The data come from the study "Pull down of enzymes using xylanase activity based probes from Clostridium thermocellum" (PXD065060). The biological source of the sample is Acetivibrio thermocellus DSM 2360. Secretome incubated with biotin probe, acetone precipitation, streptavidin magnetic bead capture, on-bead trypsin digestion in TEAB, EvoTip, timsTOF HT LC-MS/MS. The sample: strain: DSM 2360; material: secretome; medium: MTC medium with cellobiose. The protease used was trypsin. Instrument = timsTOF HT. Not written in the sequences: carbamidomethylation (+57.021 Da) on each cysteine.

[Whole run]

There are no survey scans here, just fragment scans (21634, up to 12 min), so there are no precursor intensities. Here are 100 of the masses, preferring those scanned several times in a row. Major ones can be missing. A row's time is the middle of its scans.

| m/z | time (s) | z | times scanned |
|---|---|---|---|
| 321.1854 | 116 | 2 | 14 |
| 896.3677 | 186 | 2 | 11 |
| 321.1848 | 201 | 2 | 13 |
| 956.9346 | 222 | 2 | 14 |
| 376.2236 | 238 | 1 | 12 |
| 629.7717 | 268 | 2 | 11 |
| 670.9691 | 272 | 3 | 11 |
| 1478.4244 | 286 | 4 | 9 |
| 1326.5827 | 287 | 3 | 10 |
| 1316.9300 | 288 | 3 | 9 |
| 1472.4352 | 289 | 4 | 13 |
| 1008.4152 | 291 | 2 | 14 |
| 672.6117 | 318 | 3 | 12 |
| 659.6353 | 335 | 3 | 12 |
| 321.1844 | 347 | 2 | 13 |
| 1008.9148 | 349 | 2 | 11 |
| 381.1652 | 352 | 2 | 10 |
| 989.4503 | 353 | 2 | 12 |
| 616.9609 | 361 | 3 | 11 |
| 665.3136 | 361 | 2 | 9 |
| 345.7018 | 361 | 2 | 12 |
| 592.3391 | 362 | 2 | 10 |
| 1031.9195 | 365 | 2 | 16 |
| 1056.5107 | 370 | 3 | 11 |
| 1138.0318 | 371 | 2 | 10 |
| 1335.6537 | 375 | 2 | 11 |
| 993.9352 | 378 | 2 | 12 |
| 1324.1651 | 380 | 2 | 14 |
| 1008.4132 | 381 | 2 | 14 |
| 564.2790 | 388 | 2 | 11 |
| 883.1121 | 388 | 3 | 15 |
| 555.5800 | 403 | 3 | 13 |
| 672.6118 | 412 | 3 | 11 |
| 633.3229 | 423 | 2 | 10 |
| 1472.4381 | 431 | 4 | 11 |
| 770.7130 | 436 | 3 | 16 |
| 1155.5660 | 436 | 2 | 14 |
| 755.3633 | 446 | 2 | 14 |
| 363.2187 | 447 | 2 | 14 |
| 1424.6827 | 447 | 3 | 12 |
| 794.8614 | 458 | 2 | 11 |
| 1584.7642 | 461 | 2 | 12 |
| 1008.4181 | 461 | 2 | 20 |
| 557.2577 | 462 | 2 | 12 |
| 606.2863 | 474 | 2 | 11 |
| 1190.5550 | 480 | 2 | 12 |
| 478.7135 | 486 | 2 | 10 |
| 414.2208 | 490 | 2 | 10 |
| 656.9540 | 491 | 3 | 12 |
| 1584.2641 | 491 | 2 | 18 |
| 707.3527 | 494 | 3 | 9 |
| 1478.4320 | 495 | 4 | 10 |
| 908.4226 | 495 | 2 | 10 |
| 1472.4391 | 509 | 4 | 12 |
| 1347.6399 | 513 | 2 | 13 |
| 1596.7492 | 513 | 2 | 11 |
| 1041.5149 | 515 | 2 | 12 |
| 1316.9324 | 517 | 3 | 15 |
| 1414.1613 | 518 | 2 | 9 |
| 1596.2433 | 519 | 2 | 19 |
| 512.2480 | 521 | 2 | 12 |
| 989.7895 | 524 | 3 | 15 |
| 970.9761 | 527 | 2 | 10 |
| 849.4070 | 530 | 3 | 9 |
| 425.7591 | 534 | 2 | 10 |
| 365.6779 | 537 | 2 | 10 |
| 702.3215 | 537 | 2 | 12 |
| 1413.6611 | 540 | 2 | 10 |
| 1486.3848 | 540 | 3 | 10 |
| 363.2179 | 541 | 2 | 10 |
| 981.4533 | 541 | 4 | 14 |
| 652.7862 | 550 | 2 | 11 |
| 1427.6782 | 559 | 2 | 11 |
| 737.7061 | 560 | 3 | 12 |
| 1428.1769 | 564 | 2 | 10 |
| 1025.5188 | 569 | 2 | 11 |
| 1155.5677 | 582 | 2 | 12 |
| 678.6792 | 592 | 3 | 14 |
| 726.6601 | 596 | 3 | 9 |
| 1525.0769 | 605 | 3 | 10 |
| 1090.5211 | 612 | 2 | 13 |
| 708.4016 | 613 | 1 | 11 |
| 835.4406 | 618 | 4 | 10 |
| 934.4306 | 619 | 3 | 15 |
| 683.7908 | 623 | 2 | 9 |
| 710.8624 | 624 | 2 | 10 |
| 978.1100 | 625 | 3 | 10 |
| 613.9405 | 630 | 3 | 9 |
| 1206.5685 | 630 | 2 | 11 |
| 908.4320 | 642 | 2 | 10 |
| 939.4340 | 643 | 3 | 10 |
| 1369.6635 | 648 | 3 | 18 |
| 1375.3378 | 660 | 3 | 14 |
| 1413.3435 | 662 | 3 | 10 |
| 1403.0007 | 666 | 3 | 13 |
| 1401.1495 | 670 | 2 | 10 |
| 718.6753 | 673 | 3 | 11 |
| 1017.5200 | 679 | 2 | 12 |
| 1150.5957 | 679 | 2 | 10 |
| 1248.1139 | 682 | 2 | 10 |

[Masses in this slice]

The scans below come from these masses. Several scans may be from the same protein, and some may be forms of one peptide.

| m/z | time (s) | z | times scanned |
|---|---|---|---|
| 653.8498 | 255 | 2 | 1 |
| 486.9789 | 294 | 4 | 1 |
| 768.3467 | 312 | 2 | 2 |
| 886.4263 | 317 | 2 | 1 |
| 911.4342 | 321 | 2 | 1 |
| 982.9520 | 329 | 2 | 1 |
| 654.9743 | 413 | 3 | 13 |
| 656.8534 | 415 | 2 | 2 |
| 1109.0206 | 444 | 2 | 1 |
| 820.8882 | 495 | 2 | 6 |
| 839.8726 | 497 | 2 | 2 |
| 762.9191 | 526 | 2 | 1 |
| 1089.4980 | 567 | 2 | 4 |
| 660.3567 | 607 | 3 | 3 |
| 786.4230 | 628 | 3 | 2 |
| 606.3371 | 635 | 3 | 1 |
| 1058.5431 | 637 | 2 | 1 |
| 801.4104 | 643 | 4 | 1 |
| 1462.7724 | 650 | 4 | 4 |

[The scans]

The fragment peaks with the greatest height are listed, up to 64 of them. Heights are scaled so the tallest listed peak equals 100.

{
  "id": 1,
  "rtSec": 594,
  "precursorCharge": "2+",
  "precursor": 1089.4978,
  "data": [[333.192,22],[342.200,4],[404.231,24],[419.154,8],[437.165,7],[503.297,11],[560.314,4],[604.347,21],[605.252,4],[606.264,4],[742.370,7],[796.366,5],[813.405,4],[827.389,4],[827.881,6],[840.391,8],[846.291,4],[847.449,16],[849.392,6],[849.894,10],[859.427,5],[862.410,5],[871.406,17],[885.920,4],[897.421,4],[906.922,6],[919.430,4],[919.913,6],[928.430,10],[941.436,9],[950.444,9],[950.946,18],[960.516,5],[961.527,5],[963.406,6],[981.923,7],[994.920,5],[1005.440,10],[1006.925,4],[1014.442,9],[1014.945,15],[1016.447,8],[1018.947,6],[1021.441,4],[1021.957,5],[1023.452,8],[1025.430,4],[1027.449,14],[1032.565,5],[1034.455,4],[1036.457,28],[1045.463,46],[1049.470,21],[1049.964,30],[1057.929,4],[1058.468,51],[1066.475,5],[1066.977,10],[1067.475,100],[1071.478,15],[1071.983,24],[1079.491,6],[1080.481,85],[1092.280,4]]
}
Fragment matches:
333.192: y2
404.231: y3
419.154: b4-H2O
437.165: b4
503.297: y4
604.347: y5
605.252: b6
847.449: y7
862.410: y17-H2O++
871.406: y17++
906.922: y18++
941.436: y19-H2O++
950.444: y19++
950.946: y19++ iso1
960.516: y8
961.527: y8 iso1
1080.481: precursor-H2O++
Sequence: YDSAPATDGSGTALGWTVAWK plus an aluminium ion in place of three protons (+23.958 Da), site not determined (90%)

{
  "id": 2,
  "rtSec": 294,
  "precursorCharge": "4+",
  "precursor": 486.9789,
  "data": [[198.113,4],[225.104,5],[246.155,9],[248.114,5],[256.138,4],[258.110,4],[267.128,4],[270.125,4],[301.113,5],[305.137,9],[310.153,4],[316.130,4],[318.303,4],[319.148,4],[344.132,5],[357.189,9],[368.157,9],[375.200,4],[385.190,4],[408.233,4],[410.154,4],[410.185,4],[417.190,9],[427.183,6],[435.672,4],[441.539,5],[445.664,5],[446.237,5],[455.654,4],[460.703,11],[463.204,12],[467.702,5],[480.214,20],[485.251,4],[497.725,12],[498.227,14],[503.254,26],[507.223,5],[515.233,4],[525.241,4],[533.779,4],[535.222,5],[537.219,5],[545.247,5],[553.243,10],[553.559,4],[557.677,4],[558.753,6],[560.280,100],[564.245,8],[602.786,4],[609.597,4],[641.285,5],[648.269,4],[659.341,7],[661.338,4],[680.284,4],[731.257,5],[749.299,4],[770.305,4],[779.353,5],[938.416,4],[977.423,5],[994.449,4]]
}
Fragment matches: no assignments
Sequence: no peptide assigned

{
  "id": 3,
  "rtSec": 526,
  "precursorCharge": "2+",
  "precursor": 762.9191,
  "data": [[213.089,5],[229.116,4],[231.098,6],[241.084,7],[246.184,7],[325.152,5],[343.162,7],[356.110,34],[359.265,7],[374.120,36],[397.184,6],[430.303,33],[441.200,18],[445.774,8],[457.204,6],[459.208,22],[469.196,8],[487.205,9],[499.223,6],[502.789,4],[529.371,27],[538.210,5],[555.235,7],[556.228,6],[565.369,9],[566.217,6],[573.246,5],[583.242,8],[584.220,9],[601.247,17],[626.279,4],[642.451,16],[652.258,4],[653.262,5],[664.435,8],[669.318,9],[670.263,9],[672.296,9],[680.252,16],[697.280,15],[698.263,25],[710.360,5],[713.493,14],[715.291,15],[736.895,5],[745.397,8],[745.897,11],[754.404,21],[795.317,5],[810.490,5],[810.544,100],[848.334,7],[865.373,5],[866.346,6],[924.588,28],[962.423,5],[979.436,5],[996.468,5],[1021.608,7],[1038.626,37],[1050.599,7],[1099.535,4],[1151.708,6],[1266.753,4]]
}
Fragment matches:
231.098: a2
241.084: b2-H2O
246.184: y2
343.162: DLN internal
356.110: b3-H2O
359.265: y3
374.120: b3
397.184: NNPA internal
430.303: y4
457.204: DLNN internal
459.208: a4
469.196: b4-H2O
487.205: b4
529.371: y5
565.369: PAIVAL internal
583.242: b5-H2O
584.220: b5-NH3
601.247: b5
642.451: y6
697.280: b6-H2O
698.263: b6-NH3
713.493: y7
715.291: b6
754.404: precursor-NH3++
795.317: b7-NH3
810.544: y8
865.373: b8-H2O
866.346: b8-NH3
924.588: y9
979.436: b9-NH3
996.468: b9
1021.608: y10-NH3
1038.626: y10
1151.708: y11
1266.753: y12
Sequence: EEDLNNPAIVALVK (99%)

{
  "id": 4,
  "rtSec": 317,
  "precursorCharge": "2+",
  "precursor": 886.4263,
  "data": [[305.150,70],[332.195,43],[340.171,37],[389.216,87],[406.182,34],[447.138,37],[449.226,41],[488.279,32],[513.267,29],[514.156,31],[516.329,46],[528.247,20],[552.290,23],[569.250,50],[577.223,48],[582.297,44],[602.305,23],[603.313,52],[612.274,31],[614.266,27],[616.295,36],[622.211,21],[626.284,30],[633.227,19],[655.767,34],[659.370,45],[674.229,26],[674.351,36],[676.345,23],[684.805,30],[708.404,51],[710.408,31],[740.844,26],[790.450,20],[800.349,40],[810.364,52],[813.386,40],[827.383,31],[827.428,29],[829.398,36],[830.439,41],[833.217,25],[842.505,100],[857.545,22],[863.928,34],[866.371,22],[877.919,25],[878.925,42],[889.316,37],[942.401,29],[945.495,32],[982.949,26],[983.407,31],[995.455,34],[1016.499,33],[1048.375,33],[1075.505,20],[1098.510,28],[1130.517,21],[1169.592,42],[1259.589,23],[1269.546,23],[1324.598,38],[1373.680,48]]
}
Fragment matches:
332.195: y3
389.216: y4
488.279: y5
513.267: b5
674.351: y7
810.364: b8-NH3
827.383: b8
829.398: y17++
830.439: y9
877.919: precursor-NH3++
942.401: b9
1016.499: y11
1098.510: b11
1259.589: y13
Sequence: NVGEIENADGVGEVGNAK (99%)

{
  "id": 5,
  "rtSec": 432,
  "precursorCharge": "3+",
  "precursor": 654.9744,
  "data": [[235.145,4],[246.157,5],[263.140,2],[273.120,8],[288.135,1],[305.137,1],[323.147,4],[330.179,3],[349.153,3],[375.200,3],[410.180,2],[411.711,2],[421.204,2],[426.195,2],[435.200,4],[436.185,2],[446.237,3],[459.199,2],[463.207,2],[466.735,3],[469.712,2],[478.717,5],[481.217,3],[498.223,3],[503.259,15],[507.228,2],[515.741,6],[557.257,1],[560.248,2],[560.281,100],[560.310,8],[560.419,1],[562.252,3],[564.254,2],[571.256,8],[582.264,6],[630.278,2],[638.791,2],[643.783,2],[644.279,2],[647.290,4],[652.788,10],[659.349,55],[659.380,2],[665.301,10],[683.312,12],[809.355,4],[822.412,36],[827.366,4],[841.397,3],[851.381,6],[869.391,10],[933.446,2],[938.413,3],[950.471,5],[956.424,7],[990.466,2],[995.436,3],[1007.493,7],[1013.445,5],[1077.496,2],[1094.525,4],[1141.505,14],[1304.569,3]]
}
Fragment matches:
235.145: YV-CO internal
246.157: y2
263.140: YV internal
273.120: SGQ internal
288.135: TW internal
305.137: b3-H2O
323.147: b3
330.179: y7++
349.153: GQY internal
375.200: y3
410.180: b4
411.711: y8++
426.195: b8-H2O++
435.200: b8++
436.185: SGQY internal
446.237: y4
459.199: WSGQ internal
463.207: b5-H2O
466.735: y9-H2O++
469.712: b9-H2O++
478.717: b9++
481.217: b5
498.223: b10-H2O++
503.259: y5
507.228: b10++
560.281: y6
562.252: b11-H2O++
564.254: b6-H2O
571.256: b11++
582.264: b6
643.783: b12-H2O++
644.279: b12-NH3++
652.788: b12++
659.349: y7
665.301: b7-H2O
683.312: b7
822.412: y8
841.397: a8
851.381: b8-H2O
869.391: b8
933.446: y9-NH3
938.413: b9-H2O
950.471: y9
956.424: b9
990.466: y10-NH3
995.436: b10-H2O
1007.493: y10
1013.445: b10
1077.496: y11-NH3
1094.525: y11
1141.505: b11
1304.569: b12
Sequence: NAHSATTWSGQYVGGAEAR (99%)

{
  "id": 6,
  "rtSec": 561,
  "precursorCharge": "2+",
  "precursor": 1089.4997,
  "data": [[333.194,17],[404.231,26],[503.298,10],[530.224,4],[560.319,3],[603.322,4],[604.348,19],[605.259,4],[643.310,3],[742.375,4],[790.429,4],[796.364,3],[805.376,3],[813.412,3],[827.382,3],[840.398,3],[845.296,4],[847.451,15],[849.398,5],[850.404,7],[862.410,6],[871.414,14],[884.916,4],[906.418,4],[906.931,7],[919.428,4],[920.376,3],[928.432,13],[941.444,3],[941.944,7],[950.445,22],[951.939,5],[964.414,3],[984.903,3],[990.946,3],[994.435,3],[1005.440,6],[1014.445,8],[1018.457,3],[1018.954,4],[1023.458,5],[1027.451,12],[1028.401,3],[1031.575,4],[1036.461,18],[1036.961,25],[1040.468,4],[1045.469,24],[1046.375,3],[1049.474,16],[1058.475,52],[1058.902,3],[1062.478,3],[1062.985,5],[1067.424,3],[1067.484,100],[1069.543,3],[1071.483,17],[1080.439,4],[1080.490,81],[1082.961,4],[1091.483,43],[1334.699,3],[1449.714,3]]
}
Fragment matches: no assignments
Sequence: no confident match

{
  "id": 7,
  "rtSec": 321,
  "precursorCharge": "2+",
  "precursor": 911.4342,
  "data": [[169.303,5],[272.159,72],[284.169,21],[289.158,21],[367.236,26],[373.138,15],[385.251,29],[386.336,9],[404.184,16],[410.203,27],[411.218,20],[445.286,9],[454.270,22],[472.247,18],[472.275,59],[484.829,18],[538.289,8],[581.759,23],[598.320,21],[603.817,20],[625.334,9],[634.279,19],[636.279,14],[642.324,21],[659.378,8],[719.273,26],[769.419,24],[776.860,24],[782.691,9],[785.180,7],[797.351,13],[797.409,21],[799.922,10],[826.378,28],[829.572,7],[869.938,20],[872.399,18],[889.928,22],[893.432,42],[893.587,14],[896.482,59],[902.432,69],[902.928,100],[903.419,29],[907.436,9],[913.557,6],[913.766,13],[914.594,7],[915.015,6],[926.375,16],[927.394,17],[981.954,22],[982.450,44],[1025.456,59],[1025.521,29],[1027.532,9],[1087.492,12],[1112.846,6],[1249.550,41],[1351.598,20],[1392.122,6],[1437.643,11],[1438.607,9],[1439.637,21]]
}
Fragment matches:
272.159: b3
289.158: y2
367.236: b4-H2O
385.251: b4
404.184: y3
454.270: b5-H2O
472.275: b5
581.759: y9++
634.279: y5
769.419: a8
797.351: y6
797.409: b8
826.378: y14++
896.482: b9
902.432: precursor-H2O++
902.928: precursor-NH3++
926.375: y7
1025.456: y8
1025.521: b10
1249.550: y10
1437.643: y12
Sequence: GITISTSHVEYETDNR (99%)

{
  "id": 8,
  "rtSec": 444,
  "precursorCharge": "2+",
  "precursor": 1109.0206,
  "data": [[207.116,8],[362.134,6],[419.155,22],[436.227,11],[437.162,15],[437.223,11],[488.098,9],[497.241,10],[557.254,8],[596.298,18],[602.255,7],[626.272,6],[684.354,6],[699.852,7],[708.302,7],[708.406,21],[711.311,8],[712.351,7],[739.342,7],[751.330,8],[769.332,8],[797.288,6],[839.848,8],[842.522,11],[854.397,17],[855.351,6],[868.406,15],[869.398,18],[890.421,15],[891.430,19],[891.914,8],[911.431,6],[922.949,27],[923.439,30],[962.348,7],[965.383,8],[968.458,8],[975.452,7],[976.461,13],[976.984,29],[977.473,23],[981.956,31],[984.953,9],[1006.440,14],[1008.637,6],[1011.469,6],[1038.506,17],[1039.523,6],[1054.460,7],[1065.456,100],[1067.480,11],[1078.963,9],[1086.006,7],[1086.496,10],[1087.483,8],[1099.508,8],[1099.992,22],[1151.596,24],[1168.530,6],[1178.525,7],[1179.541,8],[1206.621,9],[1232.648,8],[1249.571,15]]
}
Fragment matches:
596.298: PDNAVV internal
739.342: y6
751.330: b7-H2O
769.332: b7
868.406: b8
922.949: y17++
1038.506: b10
1065.456: y9
1099.508: precursor-H2O++
1099.992: precursor-NH3++
1151.596: b11
1178.525: y10
1249.571: y11
Sequence: EEIPDNAVVAIPNDGTNEYR via the M+1 peak (40%); or other (60%)

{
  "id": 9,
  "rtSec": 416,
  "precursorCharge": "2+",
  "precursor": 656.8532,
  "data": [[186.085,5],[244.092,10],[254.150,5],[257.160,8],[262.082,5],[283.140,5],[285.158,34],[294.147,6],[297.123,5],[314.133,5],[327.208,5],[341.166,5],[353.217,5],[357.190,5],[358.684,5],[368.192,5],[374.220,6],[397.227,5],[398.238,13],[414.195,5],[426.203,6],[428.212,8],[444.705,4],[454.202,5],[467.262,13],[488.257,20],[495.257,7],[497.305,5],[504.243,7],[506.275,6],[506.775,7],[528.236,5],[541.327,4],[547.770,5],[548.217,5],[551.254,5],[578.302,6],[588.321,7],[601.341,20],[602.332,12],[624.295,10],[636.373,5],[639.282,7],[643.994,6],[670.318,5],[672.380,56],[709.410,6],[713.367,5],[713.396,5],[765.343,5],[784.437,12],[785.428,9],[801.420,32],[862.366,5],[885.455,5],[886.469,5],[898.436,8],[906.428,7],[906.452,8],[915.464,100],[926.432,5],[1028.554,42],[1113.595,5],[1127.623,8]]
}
Fragment matches:
186.085: b2
244.092: NE internal
257.160: a3
285.158: b3
357.190: y3-NH3
374.220: y3
398.238: b4
428.212: LNEA internal
488.257: y4
495.257: b5-NH3
601.341: y5
624.295: b6-NH3
672.380: y6
801.420: y7
898.436: y8-NH3
915.464: y8
1028.554: y9
1127.623: y10
Sequence: ANVLNEALNQAR (99%)

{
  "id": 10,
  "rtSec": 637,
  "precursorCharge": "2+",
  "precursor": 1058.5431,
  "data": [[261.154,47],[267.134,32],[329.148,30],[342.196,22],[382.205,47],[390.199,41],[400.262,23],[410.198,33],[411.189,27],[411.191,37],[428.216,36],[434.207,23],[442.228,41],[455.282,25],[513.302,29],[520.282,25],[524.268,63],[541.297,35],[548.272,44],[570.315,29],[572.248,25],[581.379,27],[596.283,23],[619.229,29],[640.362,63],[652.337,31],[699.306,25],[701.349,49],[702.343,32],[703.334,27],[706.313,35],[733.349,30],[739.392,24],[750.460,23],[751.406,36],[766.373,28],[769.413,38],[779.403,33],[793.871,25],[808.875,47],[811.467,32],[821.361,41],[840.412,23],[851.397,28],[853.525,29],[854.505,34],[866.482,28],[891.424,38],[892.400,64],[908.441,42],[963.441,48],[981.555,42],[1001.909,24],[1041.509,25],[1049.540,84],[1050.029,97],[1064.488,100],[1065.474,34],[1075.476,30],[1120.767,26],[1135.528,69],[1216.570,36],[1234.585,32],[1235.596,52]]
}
Fragment matches:
390.199: y3
410.198: b4-H2O
411.189: b4-NH3
428.216: b4
513.302: a5
524.268: b5-NH3
541.297: b5
640.362: b6
751.406: b7-H2O
769.413: b7
779.403: y15-H2O++
821.361: y7
892.400: y8
963.441: y9
981.555: b9
1049.540: precursor-H2O++
1050.029: precursor-NH3++
1064.488: y10
1135.528: y11
1216.570: y12-H2O
1234.585: y12
Sequence: EQGIIVELVATAADNTTNEK (99%)

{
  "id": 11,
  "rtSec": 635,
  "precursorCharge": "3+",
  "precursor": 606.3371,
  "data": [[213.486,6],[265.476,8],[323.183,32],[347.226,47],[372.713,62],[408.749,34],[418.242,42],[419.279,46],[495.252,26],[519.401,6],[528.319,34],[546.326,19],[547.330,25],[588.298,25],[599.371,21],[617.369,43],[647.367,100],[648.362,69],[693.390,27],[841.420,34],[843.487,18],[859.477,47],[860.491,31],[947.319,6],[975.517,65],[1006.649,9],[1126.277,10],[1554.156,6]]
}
Fragment matches:
347.226: y3
372.713: b6++
528.319: y5-H2O
546.326: y5
617.369: y6
647.367: b5
843.487: b7
859.477: y8
Sequence: VFRPFPVDELAQALSK (90%)

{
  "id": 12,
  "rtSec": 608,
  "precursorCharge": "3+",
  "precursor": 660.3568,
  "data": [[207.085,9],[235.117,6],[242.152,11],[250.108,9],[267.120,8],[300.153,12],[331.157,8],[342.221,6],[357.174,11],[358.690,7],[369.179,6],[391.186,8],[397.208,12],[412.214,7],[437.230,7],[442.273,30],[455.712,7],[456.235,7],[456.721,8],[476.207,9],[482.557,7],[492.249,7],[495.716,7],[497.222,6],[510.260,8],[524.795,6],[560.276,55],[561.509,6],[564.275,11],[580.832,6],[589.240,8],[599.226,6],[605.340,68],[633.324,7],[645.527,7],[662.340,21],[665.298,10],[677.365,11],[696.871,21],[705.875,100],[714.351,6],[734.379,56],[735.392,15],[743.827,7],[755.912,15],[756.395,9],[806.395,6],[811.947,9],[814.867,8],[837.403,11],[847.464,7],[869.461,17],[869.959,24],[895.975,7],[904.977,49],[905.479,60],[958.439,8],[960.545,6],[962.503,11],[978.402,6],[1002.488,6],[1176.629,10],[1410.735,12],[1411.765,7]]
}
Fragment matches:
235.117: PH internal
242.152: b3
300.153: IAD internal
357.174: b4
358.690: y6-H2O++
442.273: y4
510.260: b10++
564.275: PHSEL internal
605.340: y5
677.365: PHSELI internal
696.871: y12-H2O++
705.875: y12++
734.379: y6
811.947: y14++
847.464: y7
869.461: y15++
869.959: y15++ iso1
895.975: y16-H2O++
904.977: y16++
905.479: y16++ iso1
960.545: y8
1176.629: y10
1410.735: y12
Sequence: GIADLVPHSELIEYVAPR (99%)

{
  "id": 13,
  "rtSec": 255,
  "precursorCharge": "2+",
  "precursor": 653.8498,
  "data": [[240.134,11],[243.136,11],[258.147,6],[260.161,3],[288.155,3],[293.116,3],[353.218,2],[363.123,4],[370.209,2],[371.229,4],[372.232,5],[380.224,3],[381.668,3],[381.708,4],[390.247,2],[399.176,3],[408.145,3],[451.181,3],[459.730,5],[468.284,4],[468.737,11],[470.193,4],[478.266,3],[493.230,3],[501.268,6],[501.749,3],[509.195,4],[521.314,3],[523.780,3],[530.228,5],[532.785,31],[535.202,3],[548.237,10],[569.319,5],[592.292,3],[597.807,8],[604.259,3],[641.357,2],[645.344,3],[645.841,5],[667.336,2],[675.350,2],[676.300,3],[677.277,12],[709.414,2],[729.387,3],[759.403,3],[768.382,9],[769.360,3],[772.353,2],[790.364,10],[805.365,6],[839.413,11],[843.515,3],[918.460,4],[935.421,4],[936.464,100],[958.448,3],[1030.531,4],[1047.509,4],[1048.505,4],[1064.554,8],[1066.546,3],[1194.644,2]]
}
Fragment matches:
240.134: EK-H2O internal
243.136: b2
258.147: EK internal
353.218: b3-H2O
371.229: b3
451.181: ATYD internal
459.730: b8++
468.284: b4
468.737: y8++
521.314: b5-H2O
523.780: y9-H2O++
532.785: y9++
548.237: PATYD internal
645.344: precursor-NH3++
645.841: precursor-NH3++ iso1
667.336: y5
677.277: PATYDE internal
768.382: y6
839.413: y7
918.460: b8
936.464: y8
1047.509: b9
1048.505: b9 iso1
1064.554: y9
Sequence: LEKPATYDEIK (99%)

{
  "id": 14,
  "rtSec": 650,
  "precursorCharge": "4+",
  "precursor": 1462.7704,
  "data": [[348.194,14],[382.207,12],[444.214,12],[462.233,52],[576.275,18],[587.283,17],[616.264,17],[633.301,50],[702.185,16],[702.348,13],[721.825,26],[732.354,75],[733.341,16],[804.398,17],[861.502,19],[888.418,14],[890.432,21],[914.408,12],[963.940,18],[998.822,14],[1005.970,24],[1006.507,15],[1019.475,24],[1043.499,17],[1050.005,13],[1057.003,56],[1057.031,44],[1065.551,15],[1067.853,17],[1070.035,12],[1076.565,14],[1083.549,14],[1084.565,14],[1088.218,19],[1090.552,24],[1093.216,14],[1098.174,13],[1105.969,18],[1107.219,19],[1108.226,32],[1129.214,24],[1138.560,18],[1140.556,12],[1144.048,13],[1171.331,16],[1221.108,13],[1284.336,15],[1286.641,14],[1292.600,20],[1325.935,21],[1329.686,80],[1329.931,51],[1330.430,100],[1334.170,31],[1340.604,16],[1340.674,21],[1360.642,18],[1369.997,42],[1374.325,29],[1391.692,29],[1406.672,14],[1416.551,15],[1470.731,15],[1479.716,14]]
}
Fragment matches: no assignments
Sequence: no peptide assigned

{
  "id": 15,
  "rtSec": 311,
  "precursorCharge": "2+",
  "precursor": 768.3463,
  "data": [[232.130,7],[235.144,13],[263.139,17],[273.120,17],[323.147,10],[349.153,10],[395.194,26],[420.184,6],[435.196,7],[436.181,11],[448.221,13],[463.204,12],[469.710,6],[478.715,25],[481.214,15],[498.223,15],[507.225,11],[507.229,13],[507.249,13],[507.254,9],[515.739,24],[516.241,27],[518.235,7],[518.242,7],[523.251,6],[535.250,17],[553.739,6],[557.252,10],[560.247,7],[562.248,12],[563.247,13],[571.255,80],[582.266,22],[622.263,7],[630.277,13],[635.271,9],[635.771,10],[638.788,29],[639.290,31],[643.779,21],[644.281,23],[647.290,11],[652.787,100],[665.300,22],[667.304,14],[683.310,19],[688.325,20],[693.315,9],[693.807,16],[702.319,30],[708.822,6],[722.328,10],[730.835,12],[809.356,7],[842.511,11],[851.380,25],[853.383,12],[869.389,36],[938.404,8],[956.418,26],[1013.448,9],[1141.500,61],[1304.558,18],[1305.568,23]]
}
Against scan 5, the neutral mass is about 427.22 Da lighter. Recurring here: scan 5's b9, b9++, b10, b10++, b11, b11++, b12 and b12++. Shifted by that mass: scan 5's y7 to 232.130 (y3 here), y8 to 395.194 (y4 here), y9 to 523.251 (y5 here), y11 to 667.304 (y7 here).
Fragment matches:
232.130: y3
235.144: YV-CO internal
263.139: YV internal
273.120: SGQ internal
323.147: b3
349.153: GQY internal
395.194: y4
435.196: b8++
436.181: SGQY internal
448.221: GQYV internal
463.204: b5-H2O
469.710: b9-H2O++
478.715: b9++
481.214: b5
498.223: b10-H2O++
507.225: b10++
523.251: y5
562.248: b11-H2O++
563.247: y6-NH3
571.255: b11++
582.266: b6
643.779: b12-H2O++
644.281: b12-NH3++
652.787: b12++
665.300: b7-H2O
667.304: y7
683.310: b7
693.315: b13-H2O++
693.807: b13-NH3++
702.319: b13++
722.328: b14-NH3++
730.835: b14++
851.380: b8-H2O
853.383: y8
869.389: b8
938.404: b9-H2O
956.418: b9
1013.448: b10
1141.500: b11
1304.558: b12
1305.568: b12 iso1
Sequence: NAHSATTWSGQYVGG (99%)

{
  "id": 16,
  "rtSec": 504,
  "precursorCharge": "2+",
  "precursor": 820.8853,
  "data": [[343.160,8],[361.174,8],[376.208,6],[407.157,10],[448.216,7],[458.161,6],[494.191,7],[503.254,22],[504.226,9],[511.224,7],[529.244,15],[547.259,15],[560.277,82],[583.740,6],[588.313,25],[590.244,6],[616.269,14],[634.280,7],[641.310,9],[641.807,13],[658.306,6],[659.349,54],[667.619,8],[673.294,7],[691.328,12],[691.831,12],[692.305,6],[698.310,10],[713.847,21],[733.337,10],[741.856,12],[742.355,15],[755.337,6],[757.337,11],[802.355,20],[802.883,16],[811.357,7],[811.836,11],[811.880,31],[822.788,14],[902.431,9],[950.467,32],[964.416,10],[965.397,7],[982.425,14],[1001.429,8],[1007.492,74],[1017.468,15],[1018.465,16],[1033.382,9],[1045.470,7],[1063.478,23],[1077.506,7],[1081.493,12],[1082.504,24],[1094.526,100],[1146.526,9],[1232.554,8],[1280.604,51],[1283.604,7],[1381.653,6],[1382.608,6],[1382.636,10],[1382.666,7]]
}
Compared with scan 5, this peptide measures about 322.15 Da lighter. Shared peaks include that scan's y5, y6, y7, y9, y10 and y11. Shifted by that mass: scan 5's b7 to 361.174 (b4 here), b8 to 547.259 (b5 here), b9 to 634.280 (b6 here), b12 to 982.425 (b9 here).
Fragment matches:
343.160: b4-H2O
361.174: b4
503.254: y5
529.244: b5-H2O
547.259: b5
560.277: y6
616.269: b6-H2O
634.280: b6
659.349: y7
673.294: b7-H2O
691.328: y13++
691.831: y13++ iso1
733.337: y14-NH3++
741.856: y14++
742.355: y14++ iso1
811.880: precursor-H2O++
950.467: y9
964.416: b9-H2O
965.397: b9-NH3
982.425: b9
1007.492: y10
1063.478: b10-H2O
1077.506: y11-NH3
1081.493: b10
1094.526: y11
1280.604: y12
1381.653: y13
1382.666: y13 iso1
Sequence: SATTWSGQYVGGAEAR (99%)

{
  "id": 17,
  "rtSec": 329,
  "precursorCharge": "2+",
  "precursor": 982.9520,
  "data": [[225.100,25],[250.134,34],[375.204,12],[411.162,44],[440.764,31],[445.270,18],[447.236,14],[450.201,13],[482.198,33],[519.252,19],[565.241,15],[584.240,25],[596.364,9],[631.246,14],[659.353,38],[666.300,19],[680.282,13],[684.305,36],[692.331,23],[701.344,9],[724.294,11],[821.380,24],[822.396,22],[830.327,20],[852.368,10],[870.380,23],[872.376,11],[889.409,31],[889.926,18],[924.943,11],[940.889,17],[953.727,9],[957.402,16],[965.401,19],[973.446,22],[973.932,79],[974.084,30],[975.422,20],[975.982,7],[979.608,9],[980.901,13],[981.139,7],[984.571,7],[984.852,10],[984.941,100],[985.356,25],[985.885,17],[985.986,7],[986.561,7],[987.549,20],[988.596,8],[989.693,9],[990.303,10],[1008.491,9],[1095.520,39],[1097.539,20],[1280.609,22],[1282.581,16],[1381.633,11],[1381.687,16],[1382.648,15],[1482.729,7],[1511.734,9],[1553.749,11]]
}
Fragment matches:
375.204: y3
411.162: b4
482.198: b5
565.241: b6-H2O
659.353: y7
666.300: b7-H2O
684.305: b7
822.396: y8
852.368: b8-H2O
870.380: b8
889.409: y17++
924.943: y18++
957.402: b9
973.446: precursor-H2O++
973.932: precursor-NH3++
1280.609: y12
1381.633: y13
1382.648: y13 iso1
1482.729: y14
1553.749: y15
Sequence: N(+0.98)AHSATTWSGQYVGGAEAR via the M+1 peak (85%); or other (15%)

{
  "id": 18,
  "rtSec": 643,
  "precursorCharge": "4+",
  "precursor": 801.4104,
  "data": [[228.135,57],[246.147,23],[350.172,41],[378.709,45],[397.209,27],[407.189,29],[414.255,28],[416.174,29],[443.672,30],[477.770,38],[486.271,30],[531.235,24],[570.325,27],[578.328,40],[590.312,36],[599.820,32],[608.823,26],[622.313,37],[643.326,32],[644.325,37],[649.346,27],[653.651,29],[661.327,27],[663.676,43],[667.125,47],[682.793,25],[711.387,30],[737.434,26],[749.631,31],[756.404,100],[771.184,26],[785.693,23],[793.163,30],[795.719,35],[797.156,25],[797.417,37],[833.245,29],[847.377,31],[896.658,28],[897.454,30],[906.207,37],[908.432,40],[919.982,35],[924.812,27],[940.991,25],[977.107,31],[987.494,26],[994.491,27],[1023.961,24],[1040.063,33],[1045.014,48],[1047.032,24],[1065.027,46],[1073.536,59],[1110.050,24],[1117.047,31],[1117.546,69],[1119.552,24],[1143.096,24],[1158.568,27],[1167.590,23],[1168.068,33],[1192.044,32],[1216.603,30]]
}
Fragment matches: no assignments
Sequence: none found

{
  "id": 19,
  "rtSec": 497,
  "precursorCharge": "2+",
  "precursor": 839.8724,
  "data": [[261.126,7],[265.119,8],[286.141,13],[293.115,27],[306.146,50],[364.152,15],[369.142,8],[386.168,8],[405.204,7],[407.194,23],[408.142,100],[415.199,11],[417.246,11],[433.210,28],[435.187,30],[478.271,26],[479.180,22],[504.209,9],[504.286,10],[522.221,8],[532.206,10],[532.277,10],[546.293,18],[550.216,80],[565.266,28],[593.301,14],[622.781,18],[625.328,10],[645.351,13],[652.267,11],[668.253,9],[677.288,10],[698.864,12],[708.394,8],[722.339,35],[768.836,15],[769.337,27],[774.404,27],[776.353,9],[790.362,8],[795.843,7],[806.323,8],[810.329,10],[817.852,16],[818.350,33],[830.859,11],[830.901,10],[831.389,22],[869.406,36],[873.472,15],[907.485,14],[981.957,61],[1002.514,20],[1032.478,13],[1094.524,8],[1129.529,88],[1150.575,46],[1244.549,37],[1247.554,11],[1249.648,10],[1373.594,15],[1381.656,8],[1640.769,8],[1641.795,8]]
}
Fragment matches:
261.126: y2-NH3
265.119: YE-CO internal
293.115: YE internal
306.146: b3
364.152: AYE internal
407.194: a4
408.142: YED internal
435.187: b4
478.271: y4
479.180: AYED internal
522.221: a5
532.206: b5-H2O
550.216: b5
565.266: y9++
593.301: y5
622.781: y10++
652.267: PYFED internal
722.339: y6
768.836: y12++
769.337: y12++ iso1
795.843: y13-NH3++
810.329: b7
830.859: precursor-H2O++
869.406: y7
1032.478: y8
1129.529: y9
1244.549: y10
1373.594: y11
Sequence: AAYEDPYFEDSLMK (99%)

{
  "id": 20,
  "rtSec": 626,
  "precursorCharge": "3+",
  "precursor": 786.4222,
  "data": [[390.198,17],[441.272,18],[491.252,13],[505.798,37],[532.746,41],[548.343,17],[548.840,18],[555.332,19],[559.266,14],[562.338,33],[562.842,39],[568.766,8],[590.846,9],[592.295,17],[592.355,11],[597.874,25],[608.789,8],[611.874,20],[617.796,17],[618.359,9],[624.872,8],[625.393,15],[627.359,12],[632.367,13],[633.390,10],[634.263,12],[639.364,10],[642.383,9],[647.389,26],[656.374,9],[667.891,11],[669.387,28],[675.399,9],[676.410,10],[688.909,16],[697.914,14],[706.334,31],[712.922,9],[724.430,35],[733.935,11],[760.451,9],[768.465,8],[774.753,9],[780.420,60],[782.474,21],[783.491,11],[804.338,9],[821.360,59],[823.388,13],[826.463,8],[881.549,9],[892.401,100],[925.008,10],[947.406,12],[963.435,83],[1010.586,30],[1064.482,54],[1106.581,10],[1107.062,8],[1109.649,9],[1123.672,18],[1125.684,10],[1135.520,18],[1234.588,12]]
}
Against scan 10, this peptide measures about 241.17 Da heavier. The peaks in common include that scan's y3, y7, y8, y9, y10, y11 and y12. Shifted by that mass: that scan's b4 to 669.387 (b6 here), b5 to 782.474 (b7 here), b6 to 881.549 (b8 here), b7 to 1010.586 (b9 here).
Fragment matches:
390.198: y3
441.272: b8++
491.252: y4
505.798: b9++
532.746: y10++
559.266: y11-H2O++
562.338: b10++
562.842: b10++ iso1
592.295: y5
608.789: y12-H2O++
611.874: b11++
617.796: y12++
647.389: b12++
669.387: b6
688.909: b13-H2O++
697.914: b13++
706.334: y6
724.430: b14-H2O++
780.420: precursor-H2O+++
782.474: b7
804.338: y7-NH3
821.360: y7
826.463: b16++
881.549: b8
892.401: y8
925.008: b18-H2O++
963.435: y9
1010.586: b9
1064.482: y10
1123.672: b10
1135.520: y11
1234.588: y12
Sequence: LKEQGIIVELVATAADNTTNEK (99%)

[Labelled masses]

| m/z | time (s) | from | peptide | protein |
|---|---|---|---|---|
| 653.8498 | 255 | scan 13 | LEKPATYDEIK | Glyceraldehyde-3-phosphate dehydrogenase (A3DBP9) |
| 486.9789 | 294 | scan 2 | unassigned | - |
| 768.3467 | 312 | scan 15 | NAHSATTWSGQYVGG | Streptavidin (P22629) of Streptomyces avidinii, a contaminant |
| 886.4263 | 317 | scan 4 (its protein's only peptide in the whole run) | NVGEIENADGVGEVGNAK | FeS cluster assembly scaffold protein NifU (A3DDC7) (rests on one peptide) |
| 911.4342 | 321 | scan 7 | GITISTSHVEYETDNR | tuf |
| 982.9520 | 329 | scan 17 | N(+0.98)AHSATTWSGQYVGGAEAR via the M+1 peak | Streptavidin (P22629) of Streptomyces avidinii, a contaminant |
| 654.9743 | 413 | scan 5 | NAHSATTWSGQYVGGAEAR | Streptavidin (P22629) of Streptomyces avidinii, a contaminant |
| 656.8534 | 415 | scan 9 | ANVLNEALNQAR | Aminoglycoside phosphotransferase (A3DCI3) |
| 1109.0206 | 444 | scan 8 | EEIPDNAVVAIPNDGTNEYR via the M+1 peak (only a guess) | Lipoprotein (A3DFQ2), if the peptide is right |
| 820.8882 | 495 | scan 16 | SATTWSGQYVGGAEAR | Streptavidin (P22629) of Streptomyces avidinii, a contaminant |
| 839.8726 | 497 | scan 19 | AAYEDPYFEDSLMK | Extracellular solute-binding protein family 1 (A3DE73) |
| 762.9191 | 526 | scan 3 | EEDLNNPAIVALVK | Lipoprotein (A3DFQ2) |
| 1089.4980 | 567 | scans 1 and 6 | YDSAPATDGSGTALGWTVAWK + an aluminium ion in place of three protons (+23.958 Da) (site open) | Streptavidin (P22629) of Streptomyces avidinii, a contaminant |
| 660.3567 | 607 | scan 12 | GIADLVPHSELIEYVAPR | Lipoprotein (A3DFQ2) |
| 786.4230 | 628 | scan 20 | LKEQGIIVELVATAADNTTNEK | Lipoprotein (A3DFQ2) |
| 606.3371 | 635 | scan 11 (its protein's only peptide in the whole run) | VFRPFPVDELAQALSK | Pyruvate flavodoxin/ferredoxin oxidoreductase domain protein (A3DI15) (rests on one peptide) |
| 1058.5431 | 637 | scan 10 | EQGIIVELVATAADNTTNEK | Lipoprotein (A3DFQ2) |
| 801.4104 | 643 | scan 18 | unassigned | - |
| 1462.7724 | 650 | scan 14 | unassigned | - |

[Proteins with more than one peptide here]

- Scans 1, 5, 15, 16 and 17: 4 peptides of Streptavidin (P22629, Streptomyces avidinii), a common contaminant. These scans cover residues 84-104 and 109-127 of its 183 residues.
- Scans 3, 10, 12 and 20: 4 peptides of Lipoprotein (Cthe_1555, A3DFQ2). These scans cover residues 58-97 and 255-268 of its 294 residues. Scan 8 may belong here too.